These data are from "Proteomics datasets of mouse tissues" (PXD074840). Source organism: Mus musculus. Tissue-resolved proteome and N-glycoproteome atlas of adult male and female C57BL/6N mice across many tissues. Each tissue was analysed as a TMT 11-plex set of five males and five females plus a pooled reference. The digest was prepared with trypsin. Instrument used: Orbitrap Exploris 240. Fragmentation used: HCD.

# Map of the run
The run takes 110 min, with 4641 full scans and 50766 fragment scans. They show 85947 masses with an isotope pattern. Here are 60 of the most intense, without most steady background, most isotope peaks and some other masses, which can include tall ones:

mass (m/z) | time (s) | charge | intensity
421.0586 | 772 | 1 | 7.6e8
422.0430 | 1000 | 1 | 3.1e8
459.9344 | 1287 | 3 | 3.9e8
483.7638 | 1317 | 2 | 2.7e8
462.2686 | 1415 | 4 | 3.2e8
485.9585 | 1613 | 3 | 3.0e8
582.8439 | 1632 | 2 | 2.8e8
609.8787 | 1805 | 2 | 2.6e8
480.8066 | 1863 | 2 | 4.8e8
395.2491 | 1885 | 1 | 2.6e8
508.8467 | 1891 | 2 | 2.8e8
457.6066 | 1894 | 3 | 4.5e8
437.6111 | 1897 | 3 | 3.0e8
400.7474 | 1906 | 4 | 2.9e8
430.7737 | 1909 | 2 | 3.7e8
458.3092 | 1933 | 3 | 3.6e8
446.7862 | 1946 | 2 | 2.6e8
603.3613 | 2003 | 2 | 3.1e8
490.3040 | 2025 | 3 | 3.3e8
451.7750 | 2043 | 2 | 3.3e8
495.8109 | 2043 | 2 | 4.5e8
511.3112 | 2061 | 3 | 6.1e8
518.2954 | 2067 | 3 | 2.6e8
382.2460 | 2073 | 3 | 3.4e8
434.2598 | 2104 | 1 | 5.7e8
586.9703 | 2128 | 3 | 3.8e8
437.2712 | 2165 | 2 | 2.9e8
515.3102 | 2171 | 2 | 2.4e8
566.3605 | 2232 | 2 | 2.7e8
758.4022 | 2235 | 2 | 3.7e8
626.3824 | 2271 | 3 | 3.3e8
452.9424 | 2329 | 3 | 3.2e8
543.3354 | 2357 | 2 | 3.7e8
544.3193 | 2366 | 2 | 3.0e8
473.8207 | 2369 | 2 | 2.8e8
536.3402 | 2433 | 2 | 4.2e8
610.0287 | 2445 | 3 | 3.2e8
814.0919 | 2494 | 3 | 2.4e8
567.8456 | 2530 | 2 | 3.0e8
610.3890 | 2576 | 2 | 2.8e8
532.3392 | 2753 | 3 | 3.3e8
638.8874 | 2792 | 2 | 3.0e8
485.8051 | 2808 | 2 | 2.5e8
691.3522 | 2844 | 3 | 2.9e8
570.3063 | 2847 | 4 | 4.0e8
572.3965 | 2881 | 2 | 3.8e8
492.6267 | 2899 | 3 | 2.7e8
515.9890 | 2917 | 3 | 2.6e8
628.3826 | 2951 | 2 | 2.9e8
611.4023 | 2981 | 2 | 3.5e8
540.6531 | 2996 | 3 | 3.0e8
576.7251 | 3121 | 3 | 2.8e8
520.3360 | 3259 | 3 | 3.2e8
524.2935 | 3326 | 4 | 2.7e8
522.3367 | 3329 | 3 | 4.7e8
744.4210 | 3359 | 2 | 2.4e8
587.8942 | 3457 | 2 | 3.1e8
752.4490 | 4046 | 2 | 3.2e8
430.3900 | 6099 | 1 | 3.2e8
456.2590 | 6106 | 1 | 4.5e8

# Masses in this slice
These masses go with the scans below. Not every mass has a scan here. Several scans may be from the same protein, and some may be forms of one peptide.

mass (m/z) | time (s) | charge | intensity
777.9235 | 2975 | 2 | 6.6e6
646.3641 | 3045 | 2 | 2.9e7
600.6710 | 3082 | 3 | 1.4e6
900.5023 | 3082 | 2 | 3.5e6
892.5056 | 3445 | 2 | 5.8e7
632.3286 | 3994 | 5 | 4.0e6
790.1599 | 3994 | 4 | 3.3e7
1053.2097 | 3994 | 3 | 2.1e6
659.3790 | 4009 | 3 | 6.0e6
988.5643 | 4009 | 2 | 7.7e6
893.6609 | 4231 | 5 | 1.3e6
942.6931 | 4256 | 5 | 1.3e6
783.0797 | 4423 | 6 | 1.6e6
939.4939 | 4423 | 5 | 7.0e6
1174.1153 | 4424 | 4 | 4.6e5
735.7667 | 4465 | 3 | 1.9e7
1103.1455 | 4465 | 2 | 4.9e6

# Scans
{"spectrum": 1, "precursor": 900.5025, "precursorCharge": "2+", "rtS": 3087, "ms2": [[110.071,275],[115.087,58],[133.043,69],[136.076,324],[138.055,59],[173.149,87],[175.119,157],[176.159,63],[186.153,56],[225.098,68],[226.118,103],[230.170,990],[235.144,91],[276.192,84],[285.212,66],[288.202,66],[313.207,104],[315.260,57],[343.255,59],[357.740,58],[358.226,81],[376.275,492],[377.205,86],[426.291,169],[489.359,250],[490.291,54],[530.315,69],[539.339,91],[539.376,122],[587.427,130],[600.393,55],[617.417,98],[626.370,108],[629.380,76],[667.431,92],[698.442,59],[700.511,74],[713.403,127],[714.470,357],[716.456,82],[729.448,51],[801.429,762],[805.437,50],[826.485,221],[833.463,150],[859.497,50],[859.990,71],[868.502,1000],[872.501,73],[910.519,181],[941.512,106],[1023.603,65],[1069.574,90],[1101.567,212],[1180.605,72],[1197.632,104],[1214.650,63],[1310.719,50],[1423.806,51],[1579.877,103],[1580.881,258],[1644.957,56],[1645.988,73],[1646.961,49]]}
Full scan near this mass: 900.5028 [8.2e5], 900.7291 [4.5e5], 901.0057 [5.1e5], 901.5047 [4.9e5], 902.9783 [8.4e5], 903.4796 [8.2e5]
Potential peptides:
1. [TMT6plex]-M[Oxidation]LLQQDLSSYK[TMT6plex]	99%
Annotated peaks: parent-CH4SO^2+ at 868.502 | tag ion at 230.170 | y1 at 376.275 | immonium Y at 136.076 | y5 at 826.485 | b6-CH4SO at 910.519 | b2-CH4SO at 426.291 | y4 at 713.403 | b3-CH4SO at 539.376 | y3 at 626.370 | y6 at 941.512 | y8 at 1197.632 | b4-CH4SO at 667.431 | y2 at 539.339 | y7 at 1069.574 | b1 at 377.205 | y8-NH3 at 1180.605 | b7-CH4SO at 1023.603 | b2 at 490.291 | y10 at 1423.806 | b5 at 859.497 | y9 at 1310.719

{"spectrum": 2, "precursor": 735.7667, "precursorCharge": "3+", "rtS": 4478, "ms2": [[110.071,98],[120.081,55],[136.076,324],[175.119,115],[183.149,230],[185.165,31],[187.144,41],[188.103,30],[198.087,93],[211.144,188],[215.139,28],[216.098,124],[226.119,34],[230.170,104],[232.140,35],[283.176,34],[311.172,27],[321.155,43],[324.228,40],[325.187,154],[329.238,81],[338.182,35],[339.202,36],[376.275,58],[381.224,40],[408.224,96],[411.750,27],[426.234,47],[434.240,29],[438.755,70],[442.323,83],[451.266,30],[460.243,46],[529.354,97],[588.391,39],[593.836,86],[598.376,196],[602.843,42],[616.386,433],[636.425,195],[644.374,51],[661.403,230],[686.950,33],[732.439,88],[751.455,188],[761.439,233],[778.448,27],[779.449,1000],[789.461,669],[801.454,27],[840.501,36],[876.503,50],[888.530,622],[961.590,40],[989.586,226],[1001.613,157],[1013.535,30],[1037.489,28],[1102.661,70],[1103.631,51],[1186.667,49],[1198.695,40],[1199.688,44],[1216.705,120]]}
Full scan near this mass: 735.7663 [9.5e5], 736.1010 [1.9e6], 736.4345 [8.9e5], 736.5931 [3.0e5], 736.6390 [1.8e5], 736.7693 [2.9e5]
Potential peptides:
1. [TMT6plex]-VLSSYPINTLVGAPIIYR	99%
Annotated peaks: b5 at 779.449 | y7 at 789.461 | y8 at 888.530 | b4 at 616.386 | immonium Y at 136.076 | b5-H2O at 761.439 | int(PI-CO) at 183.149 | y5 at 661.403 | b7 at 989.586 | b4-H2O at 598.376 | int(PI) at 211.144 | a5 at 751.455 | y9 at 1001.613 | int(PIN) at 325.187 | int(NT) at 216.098 | y11 at 1216.705 | y1 at 175.119 | tag ion at 230.170 | b3 at 529.354 | int(NT-H2O) at 198.087 | y6 at 732.439 | b2 at 442.323 | b1 at 329.238 | y10 at 1102.661 | b8 at 1103.631 | y5-NH3 at 644.374 | b6 at 876.503 | b9-H2O at 1186.667 | int(PINT) at 426.234 | y11-NH3 at 1199.688 | y2-NH3 at 321.155 | int(TL-CO) at 187.144 | y11-H2O at 1198.695 | int(PII) at 324.228 | a7 at 961.590 | a4 at 588.391 | int(GAPI) at 339.202 | y2 at 338.182 | int(GAP) at 226.119 | int(NT-CO) at 188.103 | y3 at 451.266 | y3-NH3 at 434.240 | int(TL) at 215.139

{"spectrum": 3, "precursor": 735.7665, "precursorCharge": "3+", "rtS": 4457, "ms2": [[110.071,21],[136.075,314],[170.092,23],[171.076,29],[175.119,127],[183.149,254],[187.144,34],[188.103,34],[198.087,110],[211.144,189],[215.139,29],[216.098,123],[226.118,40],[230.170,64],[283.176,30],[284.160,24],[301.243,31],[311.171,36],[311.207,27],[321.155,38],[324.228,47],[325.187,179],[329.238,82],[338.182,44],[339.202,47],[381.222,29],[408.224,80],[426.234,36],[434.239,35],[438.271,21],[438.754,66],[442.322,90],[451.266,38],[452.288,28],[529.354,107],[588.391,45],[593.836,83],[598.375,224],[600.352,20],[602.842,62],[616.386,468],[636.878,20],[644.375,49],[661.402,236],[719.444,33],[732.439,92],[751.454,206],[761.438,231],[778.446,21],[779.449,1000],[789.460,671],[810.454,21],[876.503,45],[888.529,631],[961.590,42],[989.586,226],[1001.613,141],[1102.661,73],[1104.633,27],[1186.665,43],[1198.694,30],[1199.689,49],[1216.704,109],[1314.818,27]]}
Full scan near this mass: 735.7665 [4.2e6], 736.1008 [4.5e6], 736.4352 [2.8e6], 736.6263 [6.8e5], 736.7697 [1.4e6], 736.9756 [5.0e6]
Same precursor as scan 2 and at about the same time. The peaks in common include that scan's y3, y5, y6, y7, y8, y9, y10 and y11.
Potential peptides:
1. [TMT6plex]-VLSSYPINTLVGAPIIYR	99%
Annotated peaks: b5 at 779.449 | y7 at 789.460 | y8 at 888.529 | b4 at 616.386 | immonium Y at 136.075 | int(PI-CO) at 183.149 | y5 at 661.402 | b5-H2O at 761.438 | b7 at 989.586 | b4-H2O at 598.375 | a5 at 751.454 | int(PI) at 211.144 | int(PIN) at 325.187 | y9 at 1001.613 | y1 at 175.119 | int(NT) at 216.098 | int(NT-H2O) at 198.087 | y11 at 1216.704 | b3 at 529.354 | y6 at 732.439 | b2 at 442.322 | b1 at 329.238 | y10 at 1102.661 | tag ion at 230.170 | y5-NH3 at 644.375 | int(PII) at 324.228 | int(GAPI) at 339.202 | b6 at 876.503 | a4 at 588.391 | y2 at 338.182 | b9-H2O at 1186.665 | a7 at 961.590 | int(GAP) at 226.118 | y2-NH3 at 321.155 | y3 at 451.266 | int(PINT) at 426.234 | y3-NH3 at 434.239 | int(TL-CO) at 187.144 | int(NT-CO) at 188.103 | a1 at 301.243 | y11-H2O at 1198.694 | int(TL) at 215.139

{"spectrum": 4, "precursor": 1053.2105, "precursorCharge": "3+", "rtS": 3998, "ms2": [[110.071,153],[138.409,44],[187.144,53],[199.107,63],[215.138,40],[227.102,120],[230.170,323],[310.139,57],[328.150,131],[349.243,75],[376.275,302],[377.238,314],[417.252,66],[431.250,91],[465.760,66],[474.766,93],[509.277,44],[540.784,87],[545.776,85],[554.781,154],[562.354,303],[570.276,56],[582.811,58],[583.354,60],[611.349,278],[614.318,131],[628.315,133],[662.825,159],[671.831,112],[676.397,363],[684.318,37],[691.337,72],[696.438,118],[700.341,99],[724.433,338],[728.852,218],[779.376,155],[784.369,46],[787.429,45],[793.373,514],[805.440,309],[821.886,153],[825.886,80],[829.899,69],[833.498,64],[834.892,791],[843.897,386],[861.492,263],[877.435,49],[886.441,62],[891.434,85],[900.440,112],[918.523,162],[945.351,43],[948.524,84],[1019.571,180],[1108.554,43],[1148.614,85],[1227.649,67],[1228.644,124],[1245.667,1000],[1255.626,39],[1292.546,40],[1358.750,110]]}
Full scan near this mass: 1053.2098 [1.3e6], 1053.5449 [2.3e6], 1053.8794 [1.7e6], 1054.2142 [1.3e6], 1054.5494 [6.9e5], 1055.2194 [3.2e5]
Potential peptides:
1. [TMT6plex]-FPHLHSC[Carbamidomethyl]FSGGETLLPETLENWK[TMT6plex]	99%
Annotated peaks: y8 at 1245.667 | b13-H2O^2+ at 834.892 | b12^2+ at 793.373 | b13^2+ at 843.897 | y3 at 676.397 | b4 at 724.433 | tag ion at 230.170 | b1 at 377.238 | y4 at 805.440 | y2 at 562.354 | y1 at 376.275 | b3 at 611.349 | b5 at 861.492 | b11^2+ at 728.852 | y6 at 1019.571 | y5 at 918.523 | b9-H2O^2+ at 662.825 | b7^2+ at 554.781 | immonium H at 110.071 | b8^2+ at 628.315 | int(PET) at 328.150 | y8-NH3 at 1228.644 | int(PE) at 227.102 | a4 at 696.438 | b9^2+ at 671.831 | b14^2+ at 900.440 | y9 at 1358.750 | b10^2+ at 700.341 | b6^2+ at 474.766 | b5^2+ at 431.250 | b14-H2O^2+ at 891.434 | y7 at 1148.614 | b7-H2O^2+ at 545.776 | b6 at 948.524 | a1 at 349.243 | b10-H2O^2+ at 691.337 | y8-H2O at 1227.649 | b6-H2O^2+ at 465.760 | a5 at 833.498 | int(PE-CO) at 199.107 | a3 at 583.354 | int(PET-H2O) at 310.139 | int(PETLE) at 570.276 | int(TL-CO) at 187.144 | b12-H2O^2+ at 784.369 | y4-H2O at 787.429 | b7 at 1108.554 | int(TL) at 215.138 | b8 at 1255.626 | int(PETLEN) at 684.318

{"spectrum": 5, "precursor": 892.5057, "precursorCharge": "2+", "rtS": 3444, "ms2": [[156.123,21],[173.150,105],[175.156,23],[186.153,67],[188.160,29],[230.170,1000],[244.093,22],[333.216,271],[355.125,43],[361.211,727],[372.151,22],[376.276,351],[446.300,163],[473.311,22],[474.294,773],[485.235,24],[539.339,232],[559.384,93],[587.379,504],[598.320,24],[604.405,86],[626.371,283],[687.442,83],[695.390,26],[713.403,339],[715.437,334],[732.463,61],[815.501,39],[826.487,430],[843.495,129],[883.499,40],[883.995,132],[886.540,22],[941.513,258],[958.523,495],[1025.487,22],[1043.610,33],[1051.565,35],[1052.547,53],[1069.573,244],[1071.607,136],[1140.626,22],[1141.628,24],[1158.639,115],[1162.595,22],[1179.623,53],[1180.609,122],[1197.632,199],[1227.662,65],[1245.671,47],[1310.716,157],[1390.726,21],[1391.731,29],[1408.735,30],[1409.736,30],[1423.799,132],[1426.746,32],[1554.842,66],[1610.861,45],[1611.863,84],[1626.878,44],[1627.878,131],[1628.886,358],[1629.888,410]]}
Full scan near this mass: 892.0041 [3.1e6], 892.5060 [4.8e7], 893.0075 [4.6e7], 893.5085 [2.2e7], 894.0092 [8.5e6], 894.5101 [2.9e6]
Relative to scan 1, the neutral mass is about 15.99 Da lighter. Recurring here: that scan's y3, y4, y5, y6, y7, y8, y9 and y10. Shifted by that mass: that scan's b1 to 361.211, b2 to 474.294, b5 to 843.495.
Potential peptides:
1. [TMT6plex]-MLLQQDLSSYK[TMT6plex]	99%
Annotated peaks: tag ion at 230.170 | b2 at 474.294 | b1 at 361.211 | b3 at 587.379 | b6 at 958.523 | y5 at 826.487 | y1 at 376.276 | y4 at 713.403 | b4 at 715.437 | y3 at 626.371 | a1 at 333.216 | y6 at 941.513 | y7 at 1069.573 | y2 at 539.339 | y8 at 1197.632 | a2 at 446.300 | y9 at 1310.716 | b7 at 1071.607 | y10 at 1423.799 | parent-NH3^2+ at 883.995 | b5 at 843.495 | y8-NH3 at 1180.609 | b8 at 1158.639 | a3 at 559.384 | a4 at 687.442 | b9-H2O at 1227.662 | y8-H2O at 1179.623 | y7-NH3 at 1052.547 | b9 at 1245.671 | parent-H2O^2+ at 883.499 | a5 at 815.501 | y7-H2O at 1051.565 | a7 at 1043.610 | b10 13C at 1409.736 | b10 at 1408.735 | b10-H2O 13C at 1391.731 | y4-H2O at 695.390 | b8-H2O 13C at 1141.628 | int(LQQD) at 485.235 | int(QQD) at 372.151 | int(QD) at 244.093 | b8-H2O at 1140.626 | b10-H2O at 1390.726

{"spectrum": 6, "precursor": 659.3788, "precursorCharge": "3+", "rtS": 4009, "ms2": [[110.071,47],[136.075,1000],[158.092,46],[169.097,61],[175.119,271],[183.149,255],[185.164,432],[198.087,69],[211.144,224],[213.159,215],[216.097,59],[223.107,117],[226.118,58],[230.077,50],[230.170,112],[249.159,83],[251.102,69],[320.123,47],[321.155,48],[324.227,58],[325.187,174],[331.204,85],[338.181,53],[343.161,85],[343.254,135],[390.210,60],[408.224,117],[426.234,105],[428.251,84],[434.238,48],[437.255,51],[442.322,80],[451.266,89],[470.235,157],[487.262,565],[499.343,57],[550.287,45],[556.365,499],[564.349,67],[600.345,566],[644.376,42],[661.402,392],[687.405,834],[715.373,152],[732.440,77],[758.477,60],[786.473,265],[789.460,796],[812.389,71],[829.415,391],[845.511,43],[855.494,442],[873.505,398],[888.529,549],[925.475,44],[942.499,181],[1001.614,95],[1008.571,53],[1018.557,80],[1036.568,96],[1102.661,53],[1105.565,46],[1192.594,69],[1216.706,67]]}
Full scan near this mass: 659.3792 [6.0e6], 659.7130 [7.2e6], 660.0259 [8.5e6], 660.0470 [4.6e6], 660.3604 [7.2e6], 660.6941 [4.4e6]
Relative to scan 3, the neutral mass is about 229.16 Da lighter. The peaks in common include scan 3's y3, y5, y6, y7, y8, y9, y10 and y11. Moved by the same mass: that scan's b2 to 213.159, b5 to 550.287.
Potential peptides:
1. VLSSYPINTLVGAPIIYR	99%
Annotated peaks: immonium Y at 136.075 | y7 at 789.460 | y11-NH3^2+ at 600.345 | y8 at 888.529 | a2 at 185.164 | y5 at 661.402 | y1 at 175.119 | int(PI-CO) at 183.149 | int(PI) at 211.144 | b2 at 213.159 | int(PIN) at 325.187 | int(SY-CO) at 223.107 | int(PINT) at 426.234 | y9 at 1001.614 | y3 at 451.266 | y5^2+ at 331.204 | int(NTLV) at 428.251 | y6 at 732.440 | int(SY) at 251.102 | int(NT-H2O) at 198.087 | y4 at 564.349 | y11 at 1216.706 | int(AP) at 169.097 | int(NT) at 216.097 | int(PII) at 324.227 | int(GAP) at 226.118 | y2 at 338.181 | y10 at 1102.661 | y2-NH3 at 321.155 | y3-NH3 at 434.238 | y1-NH3 at 158.092 | b5 at 550.287 | y5-NH3 at 644.376

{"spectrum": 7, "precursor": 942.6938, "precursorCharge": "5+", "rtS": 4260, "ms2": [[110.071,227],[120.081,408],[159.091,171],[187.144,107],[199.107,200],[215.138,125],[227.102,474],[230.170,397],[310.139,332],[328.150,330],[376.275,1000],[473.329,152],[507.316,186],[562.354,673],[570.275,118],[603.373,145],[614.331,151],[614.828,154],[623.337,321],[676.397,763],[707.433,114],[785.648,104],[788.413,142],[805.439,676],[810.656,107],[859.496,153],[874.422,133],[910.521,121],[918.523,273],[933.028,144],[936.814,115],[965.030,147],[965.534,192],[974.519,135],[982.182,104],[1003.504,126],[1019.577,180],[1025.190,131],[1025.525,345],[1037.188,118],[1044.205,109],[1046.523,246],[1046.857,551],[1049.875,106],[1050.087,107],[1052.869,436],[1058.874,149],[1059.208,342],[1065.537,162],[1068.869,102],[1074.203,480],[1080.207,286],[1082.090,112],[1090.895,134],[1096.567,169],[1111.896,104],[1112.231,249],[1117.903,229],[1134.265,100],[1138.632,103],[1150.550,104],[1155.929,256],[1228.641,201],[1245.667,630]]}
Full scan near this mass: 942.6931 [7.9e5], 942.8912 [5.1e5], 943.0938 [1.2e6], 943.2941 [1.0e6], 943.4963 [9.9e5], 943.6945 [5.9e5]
Compared with scan 4, this peptide measures about 1551.82 Da heavier. The peaks in common include that scan's y1, y2, y3, y4, y5, y6 and y8.
Potential peptides:
1. [TMT6plex]-M[Oxidation]LLQQDLSSYK[TMT6plex]FPHLHSC[Carbamidomethyl]FSGGETLLPETLENWK[TMT6plex]	99%
Annotated peaks: y1 at 376.275 | y3 at 676.397 | y4 at 805.439 | y2 at 562.354 | y8 at 1245.667 | b23^3+ 13C at 1046.857 | int(PE) at 227.102 | immonium F at 120.081 | tag ion at 230.170 | int(PET-H2O) at 310.139 | int(PET) at 328.150 | y8^2+ at 623.337 | b24^3+ at 1080.207 | y5 at 918.523 | b23^3+ at 1046.523 | b25^3+ at 1117.903 | immonium H at 110.071 | y8-NH3 at 1228.641 | int(PE-CO) at 199.107 | b12^2+ 13C at 965.534 | y6 at 1019.577 | immonium W at 159.091 | y8-NH3^2+ at 614.828 | b5 at 859.496 | y8-H2O^2+ at 614.331 | b12^2+ at 965.030 | b3 at 603.373 | y4-NH3 at 788.413 | b6 at 974.519 | b22^3+ at 1003.504 | int(TL) at 215.138 | b6-CH4SO at 910.521 | int(PETLE) at 570.275 | b14^2+ at 1082.090 | int(TL-CO) at 187.144 | b15^2+ at 1138.632

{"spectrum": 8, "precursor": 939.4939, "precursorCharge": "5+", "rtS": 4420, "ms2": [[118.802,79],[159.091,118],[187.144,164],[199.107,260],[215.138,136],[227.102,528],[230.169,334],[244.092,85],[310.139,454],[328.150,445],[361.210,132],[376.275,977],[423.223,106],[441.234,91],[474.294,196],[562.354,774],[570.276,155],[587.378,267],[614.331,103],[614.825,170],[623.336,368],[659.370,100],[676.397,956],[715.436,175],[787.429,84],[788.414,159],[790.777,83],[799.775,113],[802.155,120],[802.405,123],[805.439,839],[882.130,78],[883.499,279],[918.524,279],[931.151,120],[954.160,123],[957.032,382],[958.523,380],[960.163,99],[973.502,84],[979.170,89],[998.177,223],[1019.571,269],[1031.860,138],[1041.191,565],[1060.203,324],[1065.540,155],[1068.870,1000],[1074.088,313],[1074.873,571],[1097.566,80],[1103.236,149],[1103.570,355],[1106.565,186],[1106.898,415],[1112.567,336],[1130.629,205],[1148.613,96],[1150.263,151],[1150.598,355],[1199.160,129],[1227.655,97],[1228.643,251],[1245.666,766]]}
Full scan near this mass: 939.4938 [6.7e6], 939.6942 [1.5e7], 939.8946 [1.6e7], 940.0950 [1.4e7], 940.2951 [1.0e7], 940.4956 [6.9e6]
Compared with scan 7, the neutral mass is about 16.00 Da lighter. Recurring here: that scan's y1, y2, y3, y4, y5, y6 and y8^2+. Moved by the same mass, divided by the ion's charge: that scan's b3 to 587.378, b6 to 958.523, b12^2+ to 957.032, b14^2+ to 1074.088, b15^2+ to 1130.629.
Potential peptides:
1. [TMT6plex]-MLLQQDLSSYK[TMT6plex]FPHLHSC[Carbamidomethyl]FSGGETLLPETLENWK[TMT6plex]	99%
Annotated peaks: y1 at 376.275 | y3 at 676.397 | y4 at 805.439 | y2 at 562.354 | b9 at 1245.666 | b24^3+ at 1074.873 | b23^3+ at 1041.191 | int(PE) at 227.102 | int(PET-H2O) at 310.139 | int(PET) at 328.150 | b12^2+ at 957.032 | b6 at 958.523 | y8^2+ at 623.336 | b26^3+ 13C at 1150.598 | b25^3+ at 1112.567 | tag ion at 230.169 | b14^2+ at 1074.088 | b11^2+ at 883.499 | y5 at 918.524 | y6 at 1019.571 | b3 at 587.378 | int(PE-CO) at 199.107 | b9-NH3 at 1228.643 | b22^3+ at 998.177 | b15^2+ at 1130.629 | b2 at 474.294 | b4 at 715.436 | y8-NH3^2+ at 614.825 | int(TL-CO) at 187.144 | y4-NH3 at 788.414 | int(PETLE) at 570.276 | b26^3+ at 1150.263 | int(TL) at 215.138 | b1 at 361.210 | b16^2+ at 1199.160 | b19^3+ at 931.151 | immonium W at 159.091 | b16^3+ at 799.775 | y8-H2O^2+ at 614.331 | y3-NH3 at 659.370 | b20^3+ at 960.163 | b9-H2O at 1227.655 | y7 at 1148.613 | int(LPET) at 441.234 | b21^3+ at 979.170 | int(QD) at 244.092 | y4-H2O at 787.429 | b18^3+ at 882.130

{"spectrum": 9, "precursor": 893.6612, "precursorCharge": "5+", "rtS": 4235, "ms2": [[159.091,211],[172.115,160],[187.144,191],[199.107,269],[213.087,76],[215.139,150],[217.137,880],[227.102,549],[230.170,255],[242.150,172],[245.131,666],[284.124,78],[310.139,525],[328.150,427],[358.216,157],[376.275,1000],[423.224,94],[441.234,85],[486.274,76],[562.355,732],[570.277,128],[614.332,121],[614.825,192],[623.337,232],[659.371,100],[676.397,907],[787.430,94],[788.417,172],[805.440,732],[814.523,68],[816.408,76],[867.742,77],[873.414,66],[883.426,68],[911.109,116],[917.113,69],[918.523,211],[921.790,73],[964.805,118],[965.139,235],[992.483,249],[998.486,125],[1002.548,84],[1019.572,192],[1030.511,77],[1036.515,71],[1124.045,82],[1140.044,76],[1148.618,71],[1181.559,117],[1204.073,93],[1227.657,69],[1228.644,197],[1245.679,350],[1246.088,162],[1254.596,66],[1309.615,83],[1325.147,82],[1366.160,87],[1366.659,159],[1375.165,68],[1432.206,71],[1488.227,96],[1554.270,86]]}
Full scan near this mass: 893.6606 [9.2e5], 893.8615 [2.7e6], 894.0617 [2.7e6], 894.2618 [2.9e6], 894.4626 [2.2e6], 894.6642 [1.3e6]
Against scan 8, the neutral mass is about 229.16 Da lighter. Shared peaks include scan 8's y1, y2, y3, y4, y5, y6, y7 and y8^2+. Moved by the same mass, divided by the ion's charge: scan 8's b2 to 245.131, b3 to 358.216, b4 to 486.274, b22^3+ to 921.790, b23^3+ to 964.805.
Potential peptides:
1. MLLQQDLSSYK[TMT6plex]FPHLHSC[Carbamidomethyl]FSGGETLLPETLENWK[TMT6plex]	90%
Annotated peaks: y1 at 376.275 | y3 at 676.397 | a2 at 217.137 | y2 at 562.355 | y4 at 805.440 | b2 at 245.131 | int(PE) at 227.102 | int(PET-H2O) at 310.139 | int(PET) at 328.150 | int(PE-CO) at 199.107 | tag ion at 230.170 | b23^3+ 13C at 965.139 | y8^2+ at 623.337 | immonium W at 159.091 | y5 at 918.523 | y8-NH3 at 1228.644 | y6 at 1019.572 | y8-NH3^2+ at 614.825 | int(TL-CO) at 187.144 | int(LQ) at 242.150 | y4-NH3 at 788.417 | b3 at 358.216 | int(TL) at 215.139 | int(PETLE) at 570.277 | b24^3+ at 998.486 | b5 at 614.332 | b23^3+ at 964.805 | y3-NH3 at 659.371 | b24-H2O^2+ at 1488.227 | y4-H2O at 787.430 | int(LPET) at 441.234 | y6-NH3 at 1002.548 | b4 at 486.274 | b22^3+ at 921.790 | y7 at 1148.618 | y8-H2O at 1227.657

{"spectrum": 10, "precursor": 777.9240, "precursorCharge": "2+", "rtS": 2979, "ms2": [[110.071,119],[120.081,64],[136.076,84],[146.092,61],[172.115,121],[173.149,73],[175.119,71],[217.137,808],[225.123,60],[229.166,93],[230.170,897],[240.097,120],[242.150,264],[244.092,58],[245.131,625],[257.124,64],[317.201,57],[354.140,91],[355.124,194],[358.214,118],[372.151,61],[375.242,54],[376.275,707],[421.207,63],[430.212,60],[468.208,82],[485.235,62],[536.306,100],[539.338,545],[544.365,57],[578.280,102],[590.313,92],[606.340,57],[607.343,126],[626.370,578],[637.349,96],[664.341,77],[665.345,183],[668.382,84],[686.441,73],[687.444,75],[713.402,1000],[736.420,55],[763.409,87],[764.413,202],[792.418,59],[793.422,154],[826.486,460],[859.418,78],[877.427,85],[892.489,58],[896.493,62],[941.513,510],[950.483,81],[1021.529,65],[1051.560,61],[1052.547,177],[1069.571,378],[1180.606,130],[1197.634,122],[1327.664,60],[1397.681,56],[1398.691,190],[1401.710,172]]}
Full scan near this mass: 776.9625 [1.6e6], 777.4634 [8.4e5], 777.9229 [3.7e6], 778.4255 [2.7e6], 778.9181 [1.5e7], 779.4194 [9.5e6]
Relative to scan 5, this peptide measures about 229.16 Da lighter. Recurring here: scan 5's y1, y2, y3, y4, y5, y6, y7 and y8. Moved by the same mass: that scan's b2 to 245.131, b3 to 358.214.
Potential peptides:
1. MLLQQDLSSYK[TMT6plex]	99%
Annotated peaks: y4 at 713.402 | tag ion at 230.170 | a2 at 217.137 | y1 at 376.275 | b2 at 245.131 | y3 at 626.370 | y2 at 539.338 | y6 at 941.513 | y5 at 826.486 | y7 at 1069.571 | int(LQ) at 242.150 | y7-NH3 at 1052.547 | y8-NH3 at 1180.606 | y8 at 1197.634 | b3 at 358.214 | y8-H2O^2+ at 590.313 | immonium Y at 136.076 | int(QQ) at 257.124 | int(LQQD) at 485.235 | y7-H2O at 1051.560 | int(QQD) at 372.151 | int(QD) at 244.092

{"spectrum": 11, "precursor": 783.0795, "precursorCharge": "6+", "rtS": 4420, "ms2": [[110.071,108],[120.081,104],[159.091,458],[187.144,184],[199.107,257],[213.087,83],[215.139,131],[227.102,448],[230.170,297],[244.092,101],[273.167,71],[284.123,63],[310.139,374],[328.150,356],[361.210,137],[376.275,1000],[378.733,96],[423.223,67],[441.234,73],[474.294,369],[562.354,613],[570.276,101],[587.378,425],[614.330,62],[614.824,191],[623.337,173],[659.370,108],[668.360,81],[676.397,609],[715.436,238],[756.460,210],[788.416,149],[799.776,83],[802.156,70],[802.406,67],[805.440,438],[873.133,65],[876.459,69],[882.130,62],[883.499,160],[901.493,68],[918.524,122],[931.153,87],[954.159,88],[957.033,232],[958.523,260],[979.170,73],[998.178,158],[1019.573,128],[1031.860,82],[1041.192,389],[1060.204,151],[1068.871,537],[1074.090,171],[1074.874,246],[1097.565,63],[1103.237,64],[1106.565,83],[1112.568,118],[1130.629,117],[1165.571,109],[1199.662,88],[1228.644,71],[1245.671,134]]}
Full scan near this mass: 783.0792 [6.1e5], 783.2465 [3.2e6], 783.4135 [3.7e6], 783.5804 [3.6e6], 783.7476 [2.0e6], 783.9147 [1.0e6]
The same neutral mass as scan 8, at another charge and at about the same time. The peaks in common include that scan's b25^3+, y1, y2, y3, y4, y5, y6 and y8^2+.
Potential peptides:
1. [TMT6plex]-MLLQQDLSSYK[TMT6plex]FPHLHSC[Carbamidomethyl]FSGGETLLPETLENWK[TMT6plex]	99%
Annotated peaks: y1 at 376.275 | y2 at 562.354 | y3 at 676.397 | immonium W at 159.091 | int(PE) at 227.102 | y4 at 805.440 | b3 at 587.378 | b23^3+ at 1041.192 | int(PET-H2O) at 310.139 | b2 at 474.294 | int(PET) at 328.150 | tag ion at 230.170 | b6 at 958.523 | int(PE-CO) at 199.107 | b24^3+ at 1074.874 | b4 at 715.436 | b12^2+ at 957.033 | y8-NH3^2+ at 614.824 | int(TL-CO) at 187.144 | y8^2+ at 623.337 | b14^2+ at 1074.090 | b11^2+ at 883.499 | b22^3+ at 998.178 | y4-NH3 at 788.416 | b1 at 361.210 | b9 at 1245.671 | int(TL) at 215.139 | y6 at 1019.573 | y5 at 918.524 | b25^3+ at 1112.568 | b15^2+ at 1130.629 | immonium H at 110.071 | y3-NH3 at 659.370 | immonium F at 120.081 | int(QD) at 244.092 | int(PETLE) at 570.276 | b19^3+ at 931.153 | b16^3+ at 799.776 | b21^3+ at 979.170 | int(LPET) at 441.234 | b9-NH3 at 1228.644 | y2-NH3^2+ at 273.167 | y5-NH3 at 901.493 | b18^3+ at 882.130 | y8-H2O^2+ at 614.330

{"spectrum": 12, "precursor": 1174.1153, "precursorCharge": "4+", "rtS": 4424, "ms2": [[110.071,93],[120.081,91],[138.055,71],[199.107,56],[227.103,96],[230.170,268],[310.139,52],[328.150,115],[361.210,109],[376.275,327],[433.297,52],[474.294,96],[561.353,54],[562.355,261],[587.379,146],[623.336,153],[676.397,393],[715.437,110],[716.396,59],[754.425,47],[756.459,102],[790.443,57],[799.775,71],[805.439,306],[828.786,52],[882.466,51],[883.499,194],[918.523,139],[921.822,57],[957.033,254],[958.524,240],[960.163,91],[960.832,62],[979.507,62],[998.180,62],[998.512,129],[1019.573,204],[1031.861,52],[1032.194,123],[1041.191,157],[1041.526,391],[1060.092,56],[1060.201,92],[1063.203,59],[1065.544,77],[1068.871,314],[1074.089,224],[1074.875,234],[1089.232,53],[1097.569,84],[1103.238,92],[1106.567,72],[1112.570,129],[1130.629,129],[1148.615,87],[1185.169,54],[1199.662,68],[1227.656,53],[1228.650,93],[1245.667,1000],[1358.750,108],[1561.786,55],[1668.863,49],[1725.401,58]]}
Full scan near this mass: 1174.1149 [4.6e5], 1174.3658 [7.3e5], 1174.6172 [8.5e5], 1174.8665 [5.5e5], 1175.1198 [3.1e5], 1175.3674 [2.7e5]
Same neutral mass as scan 8, in a different charge state and at about the same time. The peaks in common include that scan's y1, y2, y3, y4, y5, y6, y7 and y8^2+.
Potential peptides:
1. [TMT6plex]-MLLQQDLSSYK[TMT6plex]FPHLHSC[Carbamidomethyl]FSGGETLLPETLENWK[TMT6plex]	99%
Annotated peaks: b9 at 1245.667 | y3 at 676.397 | b23^3+ 13C at 1041.526 | y1 at 376.275 | y4 at 805.439 | tag ion at 230.170 | y2 at 562.355 | b12^2+ at 957.033 | b6 at 958.524 | b24^3+ at 1074.875 | b14^2+ at 1074.089 | y6 at 1019.573 | b11^2+ at 883.499 | b23^3+ at 1041.191 | y8^2+ at 623.336 | b3 at 587.379 | y5 at 918.523 | b22^3+ 13C at 998.512 | b25^3+ at 1112.570 | b15^2+ at 1130.629 | int(PET) at 328.150 | b4 at 715.437 | b1 at 361.210 | y9 at 1358.750 | int(PE) at 227.103 | b2 at 474.294 | b9-NH3 at 1228.650 | immonium H at 110.071 | immonium F at 120.081 | b20^3+ at 960.163 | y7 at 1148.615 | b16^3+ at 799.775 | b22^3+ at 998.180 | b14^3+ at 716.396 | int(PE-CO) at 199.107 | b9-H2O at 1227.656 | int(PET-H2O) at 310.139 | b17^3+ at 828.786

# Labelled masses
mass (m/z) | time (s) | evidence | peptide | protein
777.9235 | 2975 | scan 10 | MLLQQDLSSYK[TMT6plex] | Acsm2
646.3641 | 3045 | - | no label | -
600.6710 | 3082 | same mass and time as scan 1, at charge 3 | [TMT6plex]-M[Oxidation]LLQQDLSSYK[TMT6plex] | Acsm2
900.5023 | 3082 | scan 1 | [TMT6plex]-M[Oxidation]LLQQDLSSYK[TMT6plex] | Acsm2
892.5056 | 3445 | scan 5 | [TMT6plex]-MLLQQDLSSYK[TMT6plex] | Acsm2
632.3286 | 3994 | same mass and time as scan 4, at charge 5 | [TMT6plex]-FPHLHSC[Carbamidomethyl]FSGGETLLPETLENWK[TMT6plex] | Acsm2
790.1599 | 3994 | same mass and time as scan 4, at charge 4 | [TMT6plex]-FPHLHSC[Carbamidomethyl]FSGGETLLPETLENWK[TMT6plex] | Acsm2
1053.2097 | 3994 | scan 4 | [TMT6plex]-FPHLHSC[Carbamidomethyl]FSGGETLLPETLENWK[TMT6plex] | Acsm2
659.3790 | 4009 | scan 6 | VLSSYPINTLVGAPIIYR | Acsm2
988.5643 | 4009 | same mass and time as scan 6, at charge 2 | VLSSYPINTLVGAPIIYR | Acsm2
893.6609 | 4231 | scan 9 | MLLQQDLSSYK[TMT6plex]FPHLHSC[Carbamidomethyl]FSGGETLLPETLENWK[TMT6plex] | Acsm2
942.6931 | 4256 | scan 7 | [TMT6plex]-M[Oxidation]LLQQDLSSYK[TMT6plex]FPHLHSC[Carbamidomethyl]FSGGETLLPETLENWK[TMT6plex] | Acsm2
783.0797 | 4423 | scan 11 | [TMT6plex]-MLLQQDLSSYK[TMT6plex]FPHLHSC[Carbamidomethyl]FSGGETLLPETLENWK[TMT6plex] | Acsm2
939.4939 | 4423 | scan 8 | [TMT6plex]-MLLQQDLSSYK[TMT6plex]FPHLHSC[Carbamidomethyl]FSGGETLLPETLENWK[TMT6plex] | Acsm2
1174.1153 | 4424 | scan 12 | [TMT6plex]-MLLQQDLSSYK[TMT6plex]FPHLHSC[Carbamidomethyl]FSGGETLLPETLENWK[TMT6plex] | Acsm2
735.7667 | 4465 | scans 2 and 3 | [TMT6plex]-VLSSYPINTLVGAPIIYR | Acsm2
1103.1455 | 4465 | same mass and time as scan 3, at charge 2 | [TMT6plex]-VLSSYPINTLVGAPIIYR | Acsm2

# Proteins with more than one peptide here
- Scans 1, 2, 3, 4, 5, 6, 7, 8, 9, 10, 11 and 12: 4 peptides of Acyl-coenzyme A synthetase ACSM2, mitochondrial (Acsm2, Q8K0L3). These scans cover residues 300-351 of its 575 residues.